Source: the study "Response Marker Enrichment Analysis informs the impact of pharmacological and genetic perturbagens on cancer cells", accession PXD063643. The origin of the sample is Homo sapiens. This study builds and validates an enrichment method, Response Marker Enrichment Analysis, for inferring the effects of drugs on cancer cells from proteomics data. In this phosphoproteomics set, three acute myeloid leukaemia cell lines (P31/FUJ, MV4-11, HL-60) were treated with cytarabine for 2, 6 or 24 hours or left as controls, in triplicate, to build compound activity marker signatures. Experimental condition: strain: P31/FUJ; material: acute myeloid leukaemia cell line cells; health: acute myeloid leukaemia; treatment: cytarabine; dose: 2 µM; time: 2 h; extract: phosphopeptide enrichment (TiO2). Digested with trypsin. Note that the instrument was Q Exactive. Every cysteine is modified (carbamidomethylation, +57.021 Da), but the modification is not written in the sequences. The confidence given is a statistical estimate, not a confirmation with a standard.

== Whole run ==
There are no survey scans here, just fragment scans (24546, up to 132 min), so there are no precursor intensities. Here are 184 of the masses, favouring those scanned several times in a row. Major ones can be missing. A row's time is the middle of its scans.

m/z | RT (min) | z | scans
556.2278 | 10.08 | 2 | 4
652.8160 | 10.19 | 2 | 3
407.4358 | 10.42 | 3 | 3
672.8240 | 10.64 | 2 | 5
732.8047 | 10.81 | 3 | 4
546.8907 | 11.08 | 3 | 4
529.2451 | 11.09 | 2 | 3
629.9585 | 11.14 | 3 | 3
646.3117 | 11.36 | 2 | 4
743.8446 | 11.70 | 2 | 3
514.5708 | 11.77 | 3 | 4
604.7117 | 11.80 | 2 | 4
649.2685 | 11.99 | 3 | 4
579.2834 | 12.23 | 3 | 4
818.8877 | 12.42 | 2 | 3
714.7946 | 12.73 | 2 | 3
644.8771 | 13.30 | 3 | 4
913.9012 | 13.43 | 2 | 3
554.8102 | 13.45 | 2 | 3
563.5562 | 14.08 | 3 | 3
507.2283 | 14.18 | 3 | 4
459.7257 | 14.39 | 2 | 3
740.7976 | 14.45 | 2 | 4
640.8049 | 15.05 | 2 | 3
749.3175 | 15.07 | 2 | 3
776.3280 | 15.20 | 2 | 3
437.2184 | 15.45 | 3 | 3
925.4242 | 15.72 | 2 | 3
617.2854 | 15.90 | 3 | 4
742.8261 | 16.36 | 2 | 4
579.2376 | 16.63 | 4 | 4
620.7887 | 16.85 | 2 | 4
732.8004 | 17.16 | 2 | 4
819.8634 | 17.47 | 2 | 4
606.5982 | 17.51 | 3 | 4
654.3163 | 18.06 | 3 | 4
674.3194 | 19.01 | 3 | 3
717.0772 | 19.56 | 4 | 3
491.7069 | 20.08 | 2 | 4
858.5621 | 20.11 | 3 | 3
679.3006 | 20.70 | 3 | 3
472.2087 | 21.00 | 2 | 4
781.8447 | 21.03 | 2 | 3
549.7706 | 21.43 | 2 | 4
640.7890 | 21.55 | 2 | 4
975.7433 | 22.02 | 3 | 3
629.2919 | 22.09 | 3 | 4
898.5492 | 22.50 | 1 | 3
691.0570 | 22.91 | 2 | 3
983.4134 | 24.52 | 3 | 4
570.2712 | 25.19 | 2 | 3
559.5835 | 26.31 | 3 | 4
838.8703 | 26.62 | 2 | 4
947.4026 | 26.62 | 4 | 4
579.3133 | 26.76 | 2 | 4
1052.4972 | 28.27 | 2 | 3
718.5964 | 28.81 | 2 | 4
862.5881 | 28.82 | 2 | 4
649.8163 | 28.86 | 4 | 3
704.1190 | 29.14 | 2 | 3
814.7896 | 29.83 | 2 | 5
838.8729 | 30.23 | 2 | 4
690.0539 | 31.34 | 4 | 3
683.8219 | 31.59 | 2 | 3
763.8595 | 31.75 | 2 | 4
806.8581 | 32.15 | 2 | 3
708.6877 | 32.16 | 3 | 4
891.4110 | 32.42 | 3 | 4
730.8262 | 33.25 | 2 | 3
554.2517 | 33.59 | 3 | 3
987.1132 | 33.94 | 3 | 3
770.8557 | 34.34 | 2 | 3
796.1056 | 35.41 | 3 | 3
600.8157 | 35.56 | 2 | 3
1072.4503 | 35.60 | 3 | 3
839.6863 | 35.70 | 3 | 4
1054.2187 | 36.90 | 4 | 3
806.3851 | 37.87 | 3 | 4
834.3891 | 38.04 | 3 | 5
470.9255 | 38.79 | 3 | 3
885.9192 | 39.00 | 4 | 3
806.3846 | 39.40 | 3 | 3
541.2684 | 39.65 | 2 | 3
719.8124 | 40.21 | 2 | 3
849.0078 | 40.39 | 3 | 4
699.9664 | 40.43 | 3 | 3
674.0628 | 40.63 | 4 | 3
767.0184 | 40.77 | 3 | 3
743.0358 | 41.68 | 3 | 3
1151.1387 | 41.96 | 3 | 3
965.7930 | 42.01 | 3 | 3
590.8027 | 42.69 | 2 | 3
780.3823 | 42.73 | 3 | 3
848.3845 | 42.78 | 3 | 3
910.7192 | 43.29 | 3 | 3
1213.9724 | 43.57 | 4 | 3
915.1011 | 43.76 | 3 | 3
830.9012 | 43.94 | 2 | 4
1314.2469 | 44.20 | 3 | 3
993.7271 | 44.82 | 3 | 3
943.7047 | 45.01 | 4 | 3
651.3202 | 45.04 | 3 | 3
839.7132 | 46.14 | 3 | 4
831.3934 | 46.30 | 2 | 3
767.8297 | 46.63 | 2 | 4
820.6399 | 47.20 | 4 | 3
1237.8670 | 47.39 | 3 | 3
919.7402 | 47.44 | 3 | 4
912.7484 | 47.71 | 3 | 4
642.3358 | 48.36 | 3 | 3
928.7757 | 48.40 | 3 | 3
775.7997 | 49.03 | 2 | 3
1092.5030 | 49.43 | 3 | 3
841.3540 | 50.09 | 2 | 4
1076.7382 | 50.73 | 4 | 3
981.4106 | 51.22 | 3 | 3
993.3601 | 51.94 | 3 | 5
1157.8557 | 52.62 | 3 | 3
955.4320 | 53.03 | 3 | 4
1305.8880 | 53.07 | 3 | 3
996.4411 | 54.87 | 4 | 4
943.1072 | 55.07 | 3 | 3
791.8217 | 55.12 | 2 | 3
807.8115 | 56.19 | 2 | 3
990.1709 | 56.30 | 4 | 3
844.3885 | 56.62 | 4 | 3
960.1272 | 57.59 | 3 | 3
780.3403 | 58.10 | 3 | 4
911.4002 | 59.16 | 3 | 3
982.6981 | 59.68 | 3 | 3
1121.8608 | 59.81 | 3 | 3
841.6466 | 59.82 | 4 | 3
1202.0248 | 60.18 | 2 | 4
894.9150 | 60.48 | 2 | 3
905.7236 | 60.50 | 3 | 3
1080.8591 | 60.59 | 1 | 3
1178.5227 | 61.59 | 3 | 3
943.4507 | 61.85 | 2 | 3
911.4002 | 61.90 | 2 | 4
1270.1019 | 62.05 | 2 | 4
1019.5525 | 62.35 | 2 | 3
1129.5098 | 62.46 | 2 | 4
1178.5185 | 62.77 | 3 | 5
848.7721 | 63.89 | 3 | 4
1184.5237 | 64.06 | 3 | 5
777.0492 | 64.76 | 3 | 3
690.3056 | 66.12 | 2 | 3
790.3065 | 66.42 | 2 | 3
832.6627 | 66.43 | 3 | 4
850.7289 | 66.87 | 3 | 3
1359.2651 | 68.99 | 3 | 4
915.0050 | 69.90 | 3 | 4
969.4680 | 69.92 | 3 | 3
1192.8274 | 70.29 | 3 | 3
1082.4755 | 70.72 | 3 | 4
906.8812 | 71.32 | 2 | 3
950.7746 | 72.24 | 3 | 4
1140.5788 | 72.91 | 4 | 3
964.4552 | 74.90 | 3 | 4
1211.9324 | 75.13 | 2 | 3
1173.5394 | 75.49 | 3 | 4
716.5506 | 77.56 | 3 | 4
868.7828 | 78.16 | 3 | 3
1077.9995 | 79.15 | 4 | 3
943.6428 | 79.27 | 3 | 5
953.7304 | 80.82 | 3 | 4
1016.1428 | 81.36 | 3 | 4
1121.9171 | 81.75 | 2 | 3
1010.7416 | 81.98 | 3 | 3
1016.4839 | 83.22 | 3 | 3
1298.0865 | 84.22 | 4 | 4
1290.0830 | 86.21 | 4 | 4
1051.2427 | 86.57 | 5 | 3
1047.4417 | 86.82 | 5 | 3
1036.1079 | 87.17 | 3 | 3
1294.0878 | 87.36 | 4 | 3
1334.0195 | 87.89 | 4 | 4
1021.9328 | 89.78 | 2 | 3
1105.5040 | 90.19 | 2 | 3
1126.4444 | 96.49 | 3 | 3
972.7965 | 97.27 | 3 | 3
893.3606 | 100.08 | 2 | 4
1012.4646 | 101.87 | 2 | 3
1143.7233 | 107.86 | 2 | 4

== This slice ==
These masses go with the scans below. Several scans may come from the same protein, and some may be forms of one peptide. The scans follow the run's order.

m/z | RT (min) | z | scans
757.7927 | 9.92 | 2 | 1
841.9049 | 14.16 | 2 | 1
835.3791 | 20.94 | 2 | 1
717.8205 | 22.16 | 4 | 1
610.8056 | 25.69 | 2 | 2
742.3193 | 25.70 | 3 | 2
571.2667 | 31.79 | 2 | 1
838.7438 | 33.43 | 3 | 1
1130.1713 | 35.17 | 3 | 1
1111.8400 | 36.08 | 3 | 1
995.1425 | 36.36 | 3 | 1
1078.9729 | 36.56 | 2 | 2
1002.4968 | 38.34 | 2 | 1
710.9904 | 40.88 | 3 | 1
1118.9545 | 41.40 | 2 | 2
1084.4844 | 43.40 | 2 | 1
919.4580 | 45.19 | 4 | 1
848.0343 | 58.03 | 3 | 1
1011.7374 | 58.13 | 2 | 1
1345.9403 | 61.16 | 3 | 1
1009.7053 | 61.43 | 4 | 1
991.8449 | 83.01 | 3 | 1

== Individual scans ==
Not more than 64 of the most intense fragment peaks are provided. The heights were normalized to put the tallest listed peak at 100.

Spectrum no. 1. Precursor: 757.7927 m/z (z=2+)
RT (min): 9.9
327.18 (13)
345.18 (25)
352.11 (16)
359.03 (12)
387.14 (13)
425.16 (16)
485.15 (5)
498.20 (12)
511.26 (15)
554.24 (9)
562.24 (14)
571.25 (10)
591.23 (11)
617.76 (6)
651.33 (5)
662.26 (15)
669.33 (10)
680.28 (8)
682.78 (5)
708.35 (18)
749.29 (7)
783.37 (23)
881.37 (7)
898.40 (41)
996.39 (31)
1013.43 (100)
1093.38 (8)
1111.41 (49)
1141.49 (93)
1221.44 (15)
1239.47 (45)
Putative peptide: SRT[Phospho]PSASNDDQQE (medium) or S[Phospho]RTPSASNDDQQE (very low)
The peaks do not settle the modification site.
Fragment annotation under the best match:
| m/z | ion |
|---|---|
| 327.18 | b3-H3PO4+ |
| 425.16 | b3+ |
| 511.26 | b5-H3PO4+ |
| 571.25 | b11-H3PO4++ |
| 591.23 | b5-H2O+ |
| 662.26 | b6-H2O+ |
| 669.33 | b7-H3PO4+ |
| 680.28 | b6+ |
| 749.29 | precursor-NH3++ |
| 783.37 | b8-H3PO4+ |
| 881.37 | b8+ |
| 898.40 | b9-H3PO4+ |
| 996.39 | b9+ |
| 1013.43 | b10-H3PO4+ |
| 1111.41 | b10+ |
| 1141.49 | b11-H3PO4+ |
| 1221.44 | b11-H2O+ |
| 1239.47 | b11+ |

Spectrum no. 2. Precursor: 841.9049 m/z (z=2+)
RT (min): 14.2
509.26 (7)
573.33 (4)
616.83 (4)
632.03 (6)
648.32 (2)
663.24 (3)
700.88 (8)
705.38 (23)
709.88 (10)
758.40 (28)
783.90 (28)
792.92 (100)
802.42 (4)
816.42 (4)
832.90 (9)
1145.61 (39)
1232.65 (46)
Putative peptide: S[Phospho]PSVSPSKQPVSTSSK (fairly high)
Fragment annotation:
| m/z | ion |
|---|---|
| 509.26 | y5+ |
| 616.83 | y12++ |
| 700.88 | y14-H2O++ |
| 705.38 | y7+ |
| 709.88 | y14++ |
| 758.40 | y15++ |
| 792.92 | precursor-H3PO4++ |
| 832.90 | precursor-H2O++ |
| 1145.61 | y11+ |
| 1232.65 | y12+ |

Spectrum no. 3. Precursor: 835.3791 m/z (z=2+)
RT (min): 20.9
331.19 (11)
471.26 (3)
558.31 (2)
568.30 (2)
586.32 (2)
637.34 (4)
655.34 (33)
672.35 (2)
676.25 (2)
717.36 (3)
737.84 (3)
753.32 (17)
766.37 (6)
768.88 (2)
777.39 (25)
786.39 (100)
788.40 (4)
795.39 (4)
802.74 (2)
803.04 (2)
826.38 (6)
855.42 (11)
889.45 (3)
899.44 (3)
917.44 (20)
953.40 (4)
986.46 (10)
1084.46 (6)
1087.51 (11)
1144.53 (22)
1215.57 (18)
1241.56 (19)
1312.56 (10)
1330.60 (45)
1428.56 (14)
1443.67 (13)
Putative peptide: KIDAGTMAEPSAS[Phospho]PSK (medium) or KIDAGTMAEPS[Phospho]ASPSK (very low)
The peaks do not settle the modification site.
Fragment annotation under the best match:
| m/z | ion |
|---|---|
| 471.26 | y5-H3PO4+ |
| 568.30 | b6-H2O+ |
| 586.32 | b6+ |
| 655.34 | y7-H3PO4+ |
| 717.36 | b7+ |
| 753.32 | y7+ |
| 786.39 | precursor-H3PO4++ |
| 788.40 | b8+ |
| 826.38 | precursor-H2O++ |
| 855.42 | y9-H3PO4+ |
| 889.45 | a9+ |
| 899.44 | b9-H2O+ |
| 917.44 | b9+ |
| 953.40 | y9+ |
| 986.46 | y10-H3PO4+ |
| 1084.46 | y10+ |
| 1087.51 | y11-H3PO4+ |
| 1144.53 | y12-H3PO4+ |
| 1215.57 | y13-H3PO4+ |
| 1241.56 | b13-H3PO4+ |
| 1330.60 | y14-H3PO4+ |
| 1428.56 | y14+ |
| 1443.67 | y15-H3PO4+ |

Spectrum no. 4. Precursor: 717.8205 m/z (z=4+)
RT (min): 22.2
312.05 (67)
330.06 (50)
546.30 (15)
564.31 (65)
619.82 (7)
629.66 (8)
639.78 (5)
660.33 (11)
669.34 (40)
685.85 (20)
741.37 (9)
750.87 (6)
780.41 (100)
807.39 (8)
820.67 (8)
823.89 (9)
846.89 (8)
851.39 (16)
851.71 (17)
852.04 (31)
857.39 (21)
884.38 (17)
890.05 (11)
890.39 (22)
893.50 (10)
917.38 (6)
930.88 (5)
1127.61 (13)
Putative peptide: LS[Phospho]PERSSDSESNENEPHLPHGVSQR (low) or LSPERSS[Phospho]DSESNENEPHLPHGVSQR (very low) or LSPERS[Phospho]SDSESNENEPHLPHGVSQR (very low) or LSPERSSDS[Phospho]ESNENEPHLPHGVSQR (very low)
The peaks do not settle the modification site.
Fragment annotation under the best match:
| m/z | ion |
|---|---|
| 546.30 | y5+ |
| 564.31 | y10++ |
| 619.82 | y11-H2O++ |
| 685.85 | y12++ |
| 741.37 | y13-H2O++ |
| 780.41 | y7+ |
| 807.39 | y14++ |
| 893.50 | y8+ |
| 1127.61 | y10+ |

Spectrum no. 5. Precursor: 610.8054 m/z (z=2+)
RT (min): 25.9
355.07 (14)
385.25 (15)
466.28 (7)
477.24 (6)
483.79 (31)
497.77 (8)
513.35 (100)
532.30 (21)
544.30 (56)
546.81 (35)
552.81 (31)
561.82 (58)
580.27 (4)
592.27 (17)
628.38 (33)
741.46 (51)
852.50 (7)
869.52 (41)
Putative peptide: SS[Phospho]PQLDPLRK (medium) or S[Phospho]SPQLDPLRK (very low)
The peaks do not settle the modification site.
Fragment annotation under the best match:
| m/z | ion |
|---|---|
| 483.79 | y8++ |
| 513.35 | y4+ |
| 561.82 | precursor-H3PO4++ |
| 628.38 | y5+ |
| 741.46 | y6+ |
| 852.50 | y7-NH3+ |
| 869.52 | y7+ |

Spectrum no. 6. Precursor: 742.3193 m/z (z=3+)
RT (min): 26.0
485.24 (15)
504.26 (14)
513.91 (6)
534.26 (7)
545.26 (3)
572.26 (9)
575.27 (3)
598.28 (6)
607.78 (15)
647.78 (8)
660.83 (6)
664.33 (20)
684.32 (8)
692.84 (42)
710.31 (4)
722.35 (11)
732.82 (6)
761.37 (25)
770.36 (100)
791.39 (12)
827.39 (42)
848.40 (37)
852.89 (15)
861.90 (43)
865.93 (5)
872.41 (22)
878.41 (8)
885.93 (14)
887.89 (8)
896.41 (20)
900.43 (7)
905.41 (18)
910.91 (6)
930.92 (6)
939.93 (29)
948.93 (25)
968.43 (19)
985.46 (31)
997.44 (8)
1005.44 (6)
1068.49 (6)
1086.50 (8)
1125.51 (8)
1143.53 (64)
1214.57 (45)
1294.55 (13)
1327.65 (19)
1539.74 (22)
Putative peptide: VMSSS[Phospho]NPDLAGTHSAADEEVK (low) or VMSS[Phospho]SNPDLAGTHSAADEEVK (very low) or VMS[Phospho]SSNPDLAGTHSAADEEVK (very low)
The peaks do not settle the modification site.
Fragment annotation under the best match:
| m/z | ion |
|---|---|
| 504.26 | y4+ |
| 572.26 | y11++ |
| 607.78 | y12++ |
| 664.33 | y13++ |
| 761.37 | y7+ |
| 770.36 | y15++ |
| 827.39 | y16++ |
| 848.40 | y8+ |
| 861.90 | y17-H3PO4++ |
| 905.41 | y18-H3PO4++ |
| 910.91 | y17++ |
| 948.93 | y19-H3PO4++ |
| 968.43 | y9-NH3+ |
| 985.46 | y9+ |
| 1068.49 | y10-H2O+ |
| 1086.50 | y10+ |
| 1125.51 | y11-H2O+ |
| 1143.53 | y11+ |
| 1214.57 | y12+ |
| 1327.65 | y13+ |
| 1539.74 | y15+ |

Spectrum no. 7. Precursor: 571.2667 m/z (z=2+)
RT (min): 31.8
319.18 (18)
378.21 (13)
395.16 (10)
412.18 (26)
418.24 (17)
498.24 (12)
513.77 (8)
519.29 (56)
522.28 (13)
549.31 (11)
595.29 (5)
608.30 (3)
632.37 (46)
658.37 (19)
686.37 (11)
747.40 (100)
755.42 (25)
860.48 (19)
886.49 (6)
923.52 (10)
Putative peptide: S[Phospho]NLDITVGSR (high)
Fragment annotation:
| m/z | ion |
|---|---|
| 319.18 | y3+ |
| 418.24 | y4+ |
| 519.29 | y5+ |
| 522.28 | precursor-H3PO4++ |
| 632.37 | y6+ |
| 747.40 | y7+ |
| 860.48 | y8+ |

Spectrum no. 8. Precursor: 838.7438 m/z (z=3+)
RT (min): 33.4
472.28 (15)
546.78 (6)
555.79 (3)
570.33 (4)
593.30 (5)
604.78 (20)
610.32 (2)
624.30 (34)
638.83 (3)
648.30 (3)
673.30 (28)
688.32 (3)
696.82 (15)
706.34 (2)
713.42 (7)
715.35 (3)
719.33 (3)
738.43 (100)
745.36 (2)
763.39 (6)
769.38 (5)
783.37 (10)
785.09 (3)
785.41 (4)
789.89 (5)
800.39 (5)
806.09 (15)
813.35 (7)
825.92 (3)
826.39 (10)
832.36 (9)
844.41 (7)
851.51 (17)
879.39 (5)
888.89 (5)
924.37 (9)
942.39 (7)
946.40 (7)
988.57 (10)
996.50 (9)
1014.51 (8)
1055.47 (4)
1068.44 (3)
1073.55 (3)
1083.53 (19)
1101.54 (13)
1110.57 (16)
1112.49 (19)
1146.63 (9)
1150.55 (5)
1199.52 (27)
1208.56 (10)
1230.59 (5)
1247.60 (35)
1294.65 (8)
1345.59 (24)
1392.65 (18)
Putative peptide: KS[Phospho]PTM[Oxidation]EQAVQTASAHLPAPAAVGR (medium) or KSPT[Phospho]M[Oxidation]EQAVQTASAHLPAPAAVGR (very low) or KSPTM[Oxidation]EQAVQT[Phospho]ASAHLPAPAAVGR (very low)
The peaks do not settle the modification site.
Fragment annotation under the best match:
| m/z | ion |
|---|---|
| 570.33 | y6+ |
| 738.43 | y8+ |
| 783.37 | b15-H3PO4++ |
| 806.09 | precursor-H3PO4+++ |
| 832.36 | b15++ |
| 851.51 | y9+ |
| 888.89 | b16++ |
| 988.57 | y10+ |
| 1068.44 | b9+ |
| 1101.54 | y22-NH3++ |
| 1146.63 | y12+ |

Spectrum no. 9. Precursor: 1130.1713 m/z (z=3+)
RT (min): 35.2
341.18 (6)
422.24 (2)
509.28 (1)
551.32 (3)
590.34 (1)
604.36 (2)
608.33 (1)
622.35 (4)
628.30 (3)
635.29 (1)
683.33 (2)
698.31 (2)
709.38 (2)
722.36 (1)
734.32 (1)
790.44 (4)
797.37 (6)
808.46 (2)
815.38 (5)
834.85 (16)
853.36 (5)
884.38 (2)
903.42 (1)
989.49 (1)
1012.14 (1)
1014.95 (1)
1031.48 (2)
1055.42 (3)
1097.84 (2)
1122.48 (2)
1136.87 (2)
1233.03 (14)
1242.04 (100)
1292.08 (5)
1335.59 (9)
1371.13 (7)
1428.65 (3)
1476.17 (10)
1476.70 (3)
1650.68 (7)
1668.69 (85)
Putative peptide: TVGT[Phospho]PIASVPGSTNTGTVPGSEKDSDSMETEEK (low) or TVGTPIAS[Phospho]VPGSTNTGTVPGSEKDSDSMETEEK (very low) or T[Phospho]VGTPIASVPGSTNTGTVPGSEKDSDSMETEEK (very low)
The peaks do not settle the modification site.
Fragment annotation under the best match:
| m/z | ion |
|---|---|
| 551.32 | b6-H3PO4+ |
| 622.35 | b7-H3PO4+ |
| 635.29 | y5+ |
| 808.46 | b9-H3PO4+ |
| 834.85 | y15++ |
| 853.36 | y7+ |
| 1055.42 | y9+ |
| 1233.03 | y24-H2O++ |
| 1242.04 | y24++ |
| 1650.68 | y15-H2O+ |
| 1668.69 | y15+ |

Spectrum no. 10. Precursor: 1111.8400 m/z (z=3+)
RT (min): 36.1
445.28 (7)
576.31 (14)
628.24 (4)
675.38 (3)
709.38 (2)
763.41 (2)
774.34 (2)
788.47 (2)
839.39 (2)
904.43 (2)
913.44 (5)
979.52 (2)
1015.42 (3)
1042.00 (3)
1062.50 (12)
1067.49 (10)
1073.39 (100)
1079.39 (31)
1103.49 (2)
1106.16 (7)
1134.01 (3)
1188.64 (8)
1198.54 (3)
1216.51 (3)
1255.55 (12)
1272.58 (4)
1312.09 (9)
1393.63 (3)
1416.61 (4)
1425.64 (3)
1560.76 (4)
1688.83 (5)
Putative peptide: QLQDKLNES[Phospho]DEQHQENEGTNQLVMGIQK (high)
Fragment annotation:
| m/z | ion |
|---|---|
| 445.28 | y4+ |
| 576.31 | y5+ |
| 675.38 | y6+ |
| 709.38 | b6-NH3+ |
| 788.47 | y7+ |
| 904.43 | y16-H2O++ |
| 913.44 | y16++ |
| 1042.00 | y18++ |
| 1103.49 | b19-H3PO4++ |
| 1106.16 | precursor-NH3+++ |
| 1134.01 | y20-H3PO4++ |
| 1188.64 | y11+ |
| 1198.54 | y21-H3PO4++ |
| 1255.55 | y22-H3PO4++ |
| 1312.09 | y23-H3PO4++ |
| 1416.61 | y24-NH3++ |
| 1560.76 | y14+ |
| 1688.83 | y15+ |

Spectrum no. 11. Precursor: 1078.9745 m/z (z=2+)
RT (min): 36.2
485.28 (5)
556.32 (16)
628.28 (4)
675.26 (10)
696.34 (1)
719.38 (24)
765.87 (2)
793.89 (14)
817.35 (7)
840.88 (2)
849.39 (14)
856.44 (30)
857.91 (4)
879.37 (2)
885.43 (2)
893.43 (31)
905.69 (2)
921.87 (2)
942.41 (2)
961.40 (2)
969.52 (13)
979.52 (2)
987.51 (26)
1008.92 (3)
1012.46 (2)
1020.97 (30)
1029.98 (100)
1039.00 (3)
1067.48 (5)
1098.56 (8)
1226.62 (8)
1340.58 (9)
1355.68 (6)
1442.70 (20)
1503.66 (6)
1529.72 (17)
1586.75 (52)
Putative peptide: SWAQGSSEQELHYAS[Phospho]LQR (high)
Fragment annotation:
| m/z | ion |
|---|---|
| 485.28 | y4-H3PO4+ |
| 556.32 | y5-H3PO4+ |
| 719.38 | y6-H3PO4+ |
| 793.89 | y14-H3PO4++ |
| 817.35 | y6+ |
| 856.44 | y7-H3PO4+ |
| 857.91 | y15-H3PO4++ |
| 893.43 | y16-H3PO4++ |
| 942.41 | y16++ |
| 961.40 | b9+ |
| 969.52 | y8-H3PO4+ |
| 1029.98 | precursor-H3PO4++ |
| 1067.48 | y8+ |
| 1098.56 | y9-H3PO4+ |
| 1226.62 | y10-H3PO4+ |
| 1340.58 | b12+ |
| 1355.68 | y11-H3PO4+ |
| 1442.70 | y12-H3PO4+ |
| 1503.66 | b13+ |
| 1529.72 | y13-H3PO4+ |
| 1586.75 | y14-H3PO4+ |

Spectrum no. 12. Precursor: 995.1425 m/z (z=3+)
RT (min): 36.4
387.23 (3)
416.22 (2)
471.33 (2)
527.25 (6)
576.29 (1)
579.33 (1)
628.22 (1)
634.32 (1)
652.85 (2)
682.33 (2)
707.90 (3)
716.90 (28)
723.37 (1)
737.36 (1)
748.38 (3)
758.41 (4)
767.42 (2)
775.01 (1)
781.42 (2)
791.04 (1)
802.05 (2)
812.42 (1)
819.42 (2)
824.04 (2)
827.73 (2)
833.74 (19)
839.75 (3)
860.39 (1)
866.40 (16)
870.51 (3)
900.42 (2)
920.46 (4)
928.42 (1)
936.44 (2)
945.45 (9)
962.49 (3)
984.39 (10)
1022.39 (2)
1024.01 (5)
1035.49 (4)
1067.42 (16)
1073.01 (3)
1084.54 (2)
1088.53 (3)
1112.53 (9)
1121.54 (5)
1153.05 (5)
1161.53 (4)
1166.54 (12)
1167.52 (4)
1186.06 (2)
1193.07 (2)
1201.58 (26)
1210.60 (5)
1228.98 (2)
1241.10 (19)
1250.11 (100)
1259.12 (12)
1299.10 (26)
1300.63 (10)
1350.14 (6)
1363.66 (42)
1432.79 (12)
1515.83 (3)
Putative peptide: VSVTPPEESQNSDT[Phospho]PPRPDRLPLDEK (medium) or VSVTPPEES[Phospho]QNSDTPPRPDRLPLDEK (very low) or VSVTPPEESQNS[Phospho]DTPPRPDRLPLDEK (very low)
The peaks do not settle the modification site.
Fragment annotation under the best match:
| m/z | ion |
|---|---|
| 387.23 | b4+ |
| 707.90 | y12-H2O++ |
| 716.90 | y12++ |
| 758.41 | y13-H3PO4++ |
| 870.51 | y7+ |
| 962.49 | precursor-H3PO4+++ |
| 1073.01 | y18++ |
| 1088.53 | y19-H3PO4++ |
| 1153.05 | y20-H3PO4++ |
| 1201.58 | y21-H3PO4++ |
| 1250.11 | y22-H3PO4++ |
| 1299.10 | y22++ |
| 1300.63 | y23-H3PO4++ |
| 1432.79 | y12+ |
| 1515.83 | y13-H3PO4+ |

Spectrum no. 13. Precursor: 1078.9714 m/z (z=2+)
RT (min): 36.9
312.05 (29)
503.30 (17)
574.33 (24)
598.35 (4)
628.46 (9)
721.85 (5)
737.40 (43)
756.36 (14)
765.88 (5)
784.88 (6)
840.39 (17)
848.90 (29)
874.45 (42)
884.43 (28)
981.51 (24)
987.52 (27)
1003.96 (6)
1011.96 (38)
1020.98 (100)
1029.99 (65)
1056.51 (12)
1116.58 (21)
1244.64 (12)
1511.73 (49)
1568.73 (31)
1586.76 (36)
Putative peptide: SWAQGSS[Phospho]EQELHYASLQR (fairly high) or SWAQGS[Phospho]SEQELHYASLQR (very low)
The peaks do not settle the modification site.
Fragment annotation under the best match:
| m/z | ion |
|---|---|
| 503.30 | y4+ |
| 574.33 | y5+ |
| 721.85 | y12-H3PO4++ |
| 737.40 | y6+ |
| 874.45 | y7+ |
| 987.52 | y8+ |
| 1029.99 | precursor-H3PO4++ |
| 1116.58 | y9+ |
| 1244.64 | y10+ |
| 1586.76 | y14-H3PO4+ |

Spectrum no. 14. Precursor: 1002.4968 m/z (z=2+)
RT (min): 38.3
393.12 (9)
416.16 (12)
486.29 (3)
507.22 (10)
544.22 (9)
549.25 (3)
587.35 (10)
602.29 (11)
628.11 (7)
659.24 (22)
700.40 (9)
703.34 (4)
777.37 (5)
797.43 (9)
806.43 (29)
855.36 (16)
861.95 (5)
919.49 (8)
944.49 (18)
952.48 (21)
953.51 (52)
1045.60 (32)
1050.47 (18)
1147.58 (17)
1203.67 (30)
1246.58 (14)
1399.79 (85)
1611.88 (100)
Putative peptide: S[Phospho]PQPDPVGTPTIFKPQSK (fairly high)
Fragment annotation:
| m/z | ion |
|---|---|
| 393.12 | b3+ |
| 507.22 | b5-H3PO4+ |
| 587.35 | y5+ |
| 700.40 | y13++ |
| 703.34 | b7-H3PO4+ |
| 797.43 | y15-H2O++ |
| 806.43 | y15++ |
| 861.95 | y16-NH3++ |
| 953.51 | precursor-H3PO4++ |
| 1045.60 | y9+ |
| 1203.67 | y11+ |
| 1399.79 | y13+ |
| 1611.88 | y15+ |

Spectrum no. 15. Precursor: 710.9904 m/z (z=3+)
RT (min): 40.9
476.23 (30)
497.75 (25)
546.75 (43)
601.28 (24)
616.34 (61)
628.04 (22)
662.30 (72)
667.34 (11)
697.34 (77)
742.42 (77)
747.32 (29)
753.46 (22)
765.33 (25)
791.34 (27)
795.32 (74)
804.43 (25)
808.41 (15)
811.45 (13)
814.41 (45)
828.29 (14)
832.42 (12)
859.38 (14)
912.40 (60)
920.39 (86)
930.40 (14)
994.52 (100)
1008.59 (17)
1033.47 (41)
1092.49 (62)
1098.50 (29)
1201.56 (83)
Putative peptide: RVS[Phospho]ATTSFPALEEADAEEK (very low) or RVSAT[Phospho]TSFPALEEADAEEK (very low) or RVSATTS[Phospho]FPALEEADAEEK (very low) or RVSATT[Phospho]SFPALEEADAEEK (very low)
The peaks do not settle the modification site.
Fragment annotation under the best match:
| m/z | ion |
|---|---|
| 476.23 | y4+ |
| 601.28 | y11++ |
| 662.30 | y6+ |
| 765.33 | b7-H2O+ |
| 791.34 | y7+ |
| 832.42 | b8-H3PO4+ |
| 912.40 | b8-H2O+ |
| 920.39 | y8+ |
| 930.40 | b8+ |
| 1033.47 | y9+ |
| 1098.50 | b10+ |
| 1201.56 | y11+ |

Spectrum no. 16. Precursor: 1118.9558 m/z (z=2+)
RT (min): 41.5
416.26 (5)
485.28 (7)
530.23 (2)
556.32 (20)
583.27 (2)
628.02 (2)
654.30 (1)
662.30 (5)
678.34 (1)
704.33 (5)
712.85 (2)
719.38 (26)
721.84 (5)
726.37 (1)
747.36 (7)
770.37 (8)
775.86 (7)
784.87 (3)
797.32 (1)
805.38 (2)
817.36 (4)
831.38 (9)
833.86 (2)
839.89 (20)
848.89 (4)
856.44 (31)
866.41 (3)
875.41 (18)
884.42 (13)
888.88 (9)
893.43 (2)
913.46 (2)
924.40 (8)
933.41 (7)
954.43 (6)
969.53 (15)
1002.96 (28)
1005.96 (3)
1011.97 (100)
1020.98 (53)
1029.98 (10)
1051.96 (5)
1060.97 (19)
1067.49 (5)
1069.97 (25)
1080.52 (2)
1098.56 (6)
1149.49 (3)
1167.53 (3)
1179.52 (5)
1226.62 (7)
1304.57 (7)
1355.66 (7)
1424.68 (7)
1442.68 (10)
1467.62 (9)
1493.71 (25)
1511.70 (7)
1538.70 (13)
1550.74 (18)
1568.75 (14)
Compared with scan 13, the neutral mass is about 79.97 Da heavier. Shifted by that mass: scan 13's y4+ to 583.27, y5+ to 654.30, y6+ to 817.36, y7+ to 954.43, y8+ to 1067.49.
Putative peptide: SWAQGS[Phospho]SEQELHYAS[Phospho]LQR (low) or SWAQGSS[Phospho]EQELHYAS[Phospho]LQR (very low) or S[Phospho]WAQGSSEQELHYAS[Phospho]LQR (very low)
The peaks do not settle the modification site.
Fragment annotation under the best match:
| m/z | ion |
|---|---|
| 416.26 | y3+ |
| 485.28 | y4-H3PO4+ |
| 530.23 | b5+ |
| 556.32 | y5-H3PO4+ |
| 583.27 | y4+ |
| 654.30 | y5+ |
| 678.34 | y11-H3PO4++ |
| 719.38 | y6-H3PO4+ |
| 721.84 | y12-H3PO4++ |
| 817.36 | y6+ |
| 833.86 | y14-H3PO4++ |
| 856.44 | y7-H3PO4+ |
| 933.41 | y16-H3PO4++ |
| 954.43 | y7+ |
| 969.53 | y8-H3PO4+ |
| 1067.49 | y8+ |
| 1069.97 | precursor-H3PO4++ |
| 1098.56 | y9-H3PO4+ |
| 1179.52 | y9-NH3+ |
| 1226.62 | y10-H3PO4+ |
| 1355.66 | y11-H3PO4+ |
| 1442.68 | y12-H3PO4+ |

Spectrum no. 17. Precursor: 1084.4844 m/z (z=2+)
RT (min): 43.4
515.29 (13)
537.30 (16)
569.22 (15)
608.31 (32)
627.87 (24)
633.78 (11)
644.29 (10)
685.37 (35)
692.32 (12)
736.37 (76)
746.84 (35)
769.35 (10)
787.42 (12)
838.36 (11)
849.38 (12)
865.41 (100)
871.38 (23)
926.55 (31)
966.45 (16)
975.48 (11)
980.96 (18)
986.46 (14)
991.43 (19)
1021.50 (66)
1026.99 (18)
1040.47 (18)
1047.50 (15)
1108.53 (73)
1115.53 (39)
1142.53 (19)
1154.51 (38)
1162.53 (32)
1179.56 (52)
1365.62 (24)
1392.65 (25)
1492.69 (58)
Putative peptide: unknown

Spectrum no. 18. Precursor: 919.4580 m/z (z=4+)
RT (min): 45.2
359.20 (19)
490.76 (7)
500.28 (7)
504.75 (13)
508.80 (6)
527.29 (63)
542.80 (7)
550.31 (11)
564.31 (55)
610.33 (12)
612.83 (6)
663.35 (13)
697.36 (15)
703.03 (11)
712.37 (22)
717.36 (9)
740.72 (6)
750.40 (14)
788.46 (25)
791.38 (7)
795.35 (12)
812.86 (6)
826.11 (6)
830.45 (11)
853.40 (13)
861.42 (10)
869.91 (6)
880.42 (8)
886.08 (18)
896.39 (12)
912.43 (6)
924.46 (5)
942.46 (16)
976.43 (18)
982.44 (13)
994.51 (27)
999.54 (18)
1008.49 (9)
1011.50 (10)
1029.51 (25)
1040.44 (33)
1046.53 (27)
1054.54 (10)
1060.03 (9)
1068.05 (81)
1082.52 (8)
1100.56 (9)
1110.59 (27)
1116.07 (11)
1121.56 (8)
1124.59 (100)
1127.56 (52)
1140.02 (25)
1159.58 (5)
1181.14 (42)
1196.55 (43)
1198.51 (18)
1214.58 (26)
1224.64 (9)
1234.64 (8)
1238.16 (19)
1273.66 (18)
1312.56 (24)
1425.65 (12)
Putative peptide: no confident match

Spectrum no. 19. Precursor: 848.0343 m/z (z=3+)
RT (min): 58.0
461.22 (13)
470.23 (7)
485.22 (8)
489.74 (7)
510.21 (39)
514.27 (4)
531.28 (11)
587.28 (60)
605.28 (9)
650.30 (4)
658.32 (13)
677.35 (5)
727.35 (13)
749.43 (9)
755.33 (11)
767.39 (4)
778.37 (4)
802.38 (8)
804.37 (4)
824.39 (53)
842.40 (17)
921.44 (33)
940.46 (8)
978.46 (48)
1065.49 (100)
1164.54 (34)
Putative peptide: NVMSAFGLTDDQVSGPPS[Phospho]APAEDR via the M+1 peak (fairly high)
Fragment annotation:
| m/z | ion |
|---|---|
| 461.22 | y9-H3PO4++ |
| 485.22 | b5-H2O+ |
| 489.74 | y10-H3PO4++ |
| 510.21 | y9++ |
| 587.28 | y5+ |
| 650.30 | b6+ |
| 658.32 | y6+ |
| 727.35 | y7-H3PO4+ |
| 802.38 | b8-H2O+ |
| 824.39 | y8-H3PO4+ |
| 921.44 | b9+ |
| 978.46 | y10-H3PO4+ |
| 1065.49 | y11-H3PO4+ |

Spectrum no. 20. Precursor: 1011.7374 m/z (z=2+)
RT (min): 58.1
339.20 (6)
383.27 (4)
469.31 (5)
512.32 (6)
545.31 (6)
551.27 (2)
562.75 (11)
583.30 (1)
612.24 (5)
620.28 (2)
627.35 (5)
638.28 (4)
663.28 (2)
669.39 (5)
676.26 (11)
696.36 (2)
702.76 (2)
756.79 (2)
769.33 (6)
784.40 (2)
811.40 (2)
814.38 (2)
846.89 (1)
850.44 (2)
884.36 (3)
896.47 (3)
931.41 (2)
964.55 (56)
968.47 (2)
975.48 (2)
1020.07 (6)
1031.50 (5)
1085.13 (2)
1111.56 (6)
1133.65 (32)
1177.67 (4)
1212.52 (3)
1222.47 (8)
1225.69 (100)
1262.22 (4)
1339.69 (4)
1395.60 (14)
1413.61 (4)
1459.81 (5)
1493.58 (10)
Putative peptide: no reliable match

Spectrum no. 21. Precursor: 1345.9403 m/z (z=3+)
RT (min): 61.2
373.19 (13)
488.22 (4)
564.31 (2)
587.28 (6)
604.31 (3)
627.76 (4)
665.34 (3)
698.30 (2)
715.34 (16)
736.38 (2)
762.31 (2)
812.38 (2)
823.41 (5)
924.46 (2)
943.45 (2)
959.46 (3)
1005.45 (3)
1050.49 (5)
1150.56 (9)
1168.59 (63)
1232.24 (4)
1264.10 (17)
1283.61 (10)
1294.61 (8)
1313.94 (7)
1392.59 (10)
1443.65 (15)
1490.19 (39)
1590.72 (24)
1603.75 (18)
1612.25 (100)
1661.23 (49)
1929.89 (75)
Putative peptide: LNDPFQPFPGNDS[Phospho]PKEKDPEIFCDPFTSATTTTNK (fairly high)
Fragment annotation:
| m/z | ion |
|---|---|
| 373.19 | int(PFQ) |
| 488.22 | int(DPFQ) |
| 564.31 | y5+ |
| 587.28 | b5+ |
| 665.34 | y6+ |
| 698.30 | b6-NH3+ |
| 715.34 | b6+ |
| 736.38 | y7+ |
| 762.31 | int(PEIFCD) |
| 812.38 | b7+ |
| 823.41 | y8+ |
| 924.46 | y9+ |
| 959.46 | b8+ |
| 1150.56 | y11-H2O+ |
| 1168.59 | y11+ |
| 1264.10 | y22++ |
| 1283.61 | y12+ |
| 1443.65 | y13+ |
| 1490.19 | y27-H3PO4++ |
| 1590.72 | y14+ |
| 1612.25 | y29-H3PO4++ |
| 1661.23 | y29++ |
| 1929.89 | y17+ |

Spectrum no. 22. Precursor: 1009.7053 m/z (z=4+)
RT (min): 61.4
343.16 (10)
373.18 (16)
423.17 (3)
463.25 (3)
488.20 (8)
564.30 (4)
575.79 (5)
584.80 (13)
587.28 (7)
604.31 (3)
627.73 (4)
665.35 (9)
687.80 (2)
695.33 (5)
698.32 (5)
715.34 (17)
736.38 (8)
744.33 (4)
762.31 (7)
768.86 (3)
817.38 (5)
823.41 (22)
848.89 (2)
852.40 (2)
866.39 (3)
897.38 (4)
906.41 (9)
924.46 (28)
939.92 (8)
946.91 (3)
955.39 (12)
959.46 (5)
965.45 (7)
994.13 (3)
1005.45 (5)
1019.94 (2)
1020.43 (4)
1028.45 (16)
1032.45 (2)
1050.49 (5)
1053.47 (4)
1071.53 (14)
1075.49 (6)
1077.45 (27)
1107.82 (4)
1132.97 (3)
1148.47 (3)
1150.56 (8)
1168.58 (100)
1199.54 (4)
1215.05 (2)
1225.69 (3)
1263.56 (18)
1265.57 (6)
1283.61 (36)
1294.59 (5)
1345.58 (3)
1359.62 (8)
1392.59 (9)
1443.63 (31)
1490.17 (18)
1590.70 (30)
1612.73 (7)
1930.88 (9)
Same neutral mass as scan 21, in a different charge state and at about the same time. Shared peaks include scan 21's y6+, y7+, y8+, y9+, y11+, y12+, y13+ and y14+.
Putative peptide: LNDPFQPFPGNDS[Phospho]PKEKDPEIFCDPFTSATTTTNK (high)
Fragment annotation:
| m/z | ion |
|---|---|
| 343.16 | b3+ |
| 463.25 | y4+ |
| 564.30 | y5+ |
| 575.79 | y11-H2O++ |
| 584.80 | y11++ |
| 587.28 | b5+ |
| 665.35 | y6+ |
| 698.32 | b6-NH3+ |
| 715.34 | b6+ |
| 736.38 | y7+ |
| 762.31 | int(PEIFCD) |
| 823.41 | y8+ |
| 852.40 | y15++ |
| 924.46 | y9+ |
| 959.46 | b8+ |
| 965.45 | y17++ |
| 1005.45 | precursor-NH3++++ |
| 1071.53 | y10+ |
| 1075.49 | y28+++ |
| 1107.82 | y29+++ |
| 1150.56 | y11-H2O+ |
| 1168.58 | y11+ |
| 1199.54 | y31+++ |
| 1215.05 | b21-NH3++ |
| 1283.61 | y12+ |
| 1443.63 | y13+ |
| 1490.17 | y27-H3PO4++ |
| 1590.70 | y14+ |
| 1612.73 | y28++ |

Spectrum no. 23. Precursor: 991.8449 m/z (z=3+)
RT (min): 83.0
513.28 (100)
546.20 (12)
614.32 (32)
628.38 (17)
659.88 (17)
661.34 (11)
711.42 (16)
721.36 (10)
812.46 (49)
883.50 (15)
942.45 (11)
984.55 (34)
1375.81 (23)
Putative peptide: VGSAADIPINISETDLS[Phospho]LLTATVVPPSGR (low) or VGSAADIPINIS[Phospho]ETDLSLLTATVVPPSGR (very low) or VGSAADIPINISET[Phospho]DLSLLTATVVPPSGR (very low)
The peaks do not settle the modification site.
Fragment annotation under the best match:
| m/z | ion |
|---|---|
| 513.28 | y5+ |
| 614.32 | b7+ |
| 711.42 | y7+ |
| 812.46 | y8+ |
| 883.50 | y9+ |
| 984.55 | y10+ |

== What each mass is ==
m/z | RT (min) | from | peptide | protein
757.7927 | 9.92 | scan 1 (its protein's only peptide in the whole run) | SRT[Phospho]PSASNDDQQE (site uncertain) | SGTA (rests on one peptide)
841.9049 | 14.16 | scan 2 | S[Phospho]PSVSPSKQPVSTSSK | VPS50
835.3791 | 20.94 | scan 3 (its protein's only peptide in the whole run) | KIDAGTMAEPSAS[Phospho]PSK (site uncertain) | C9orf40 (rests on one peptide)
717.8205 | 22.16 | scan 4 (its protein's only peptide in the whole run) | LS[Phospho]PERSSDSESNENEPHLPHGVSQR (site uncertain) | ELAC2 (rests on one peptide)
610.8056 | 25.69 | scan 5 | SS[Phospho]PQLDPLRK (site uncertain) | LSM14A
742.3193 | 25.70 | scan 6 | VMSSS[Phospho]NPDLAGTHSAADEEVK (site uncertain) | DOCK8
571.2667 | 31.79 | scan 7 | S[Phospho]NLDITVGSR | PI4KA
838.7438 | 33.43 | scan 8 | KS[Phospho]PTM[Oxidation]EQAVQTASAHLPAPAAVGR (site uncertain) | LSM14A
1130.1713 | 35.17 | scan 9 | TVGT[Phospho]PIASVPGSTNTGTVPGSEKDSDSMETEEK (uncertain) | PSMD1, if the peptide is right
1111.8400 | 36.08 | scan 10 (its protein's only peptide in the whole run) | QLQDKLNES[Phospho]DEQHQENEGTNQLVMGIQK | TAF7 (rests on one peptide)
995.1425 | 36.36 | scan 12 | VSVTPPEESQNSDT[Phospho]PPRPDRLPLDEK (site uncertain) | PTPN12
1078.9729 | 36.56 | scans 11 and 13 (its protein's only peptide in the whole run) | SWAQGSSEQELHYAS[Phospho]LQR | LST1 (rests on one peptide)
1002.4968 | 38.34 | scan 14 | S[Phospho]PQPDPVGTPTIFKPQSK | MKI67
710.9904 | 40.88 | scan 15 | RVS[Phospho]ATTSFPALEEADAEEK (site uncertain) | RAB44
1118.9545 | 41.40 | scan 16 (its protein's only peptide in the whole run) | SWAQGS[Phospho]SEQELHYAS[Phospho]LQR (site uncertain) | LST1 (rests on one peptide)
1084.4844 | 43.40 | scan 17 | unassigned | -
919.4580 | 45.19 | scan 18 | unassigned | -
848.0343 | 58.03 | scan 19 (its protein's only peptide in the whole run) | NVMSAFGLTDDQVSGPPS[Phospho]APAEDR via the M+1 peak | TFG (rests on one peptide)
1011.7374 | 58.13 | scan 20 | unassigned | -
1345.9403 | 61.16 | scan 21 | LNDPFQPFPGNDS[Phospho]PKEKDPEIFCDPFTSATTTTNK | EPS15
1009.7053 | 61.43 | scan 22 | LNDPFQPFPGNDS[Phospho]PKEKDPEIFCDPFTSATTTTNK | EPS15
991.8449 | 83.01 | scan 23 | VGSAADIPINISETDLS[Phospho]LLTATVVPPSGR (only a guess) | FLNA, if the peptide is right

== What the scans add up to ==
- Scans 5 and 8: 2 peptides of Protein LSM14 homolog A (LSM14A, Q8ND56). These scans cover residues 182-214 of its 463 residues.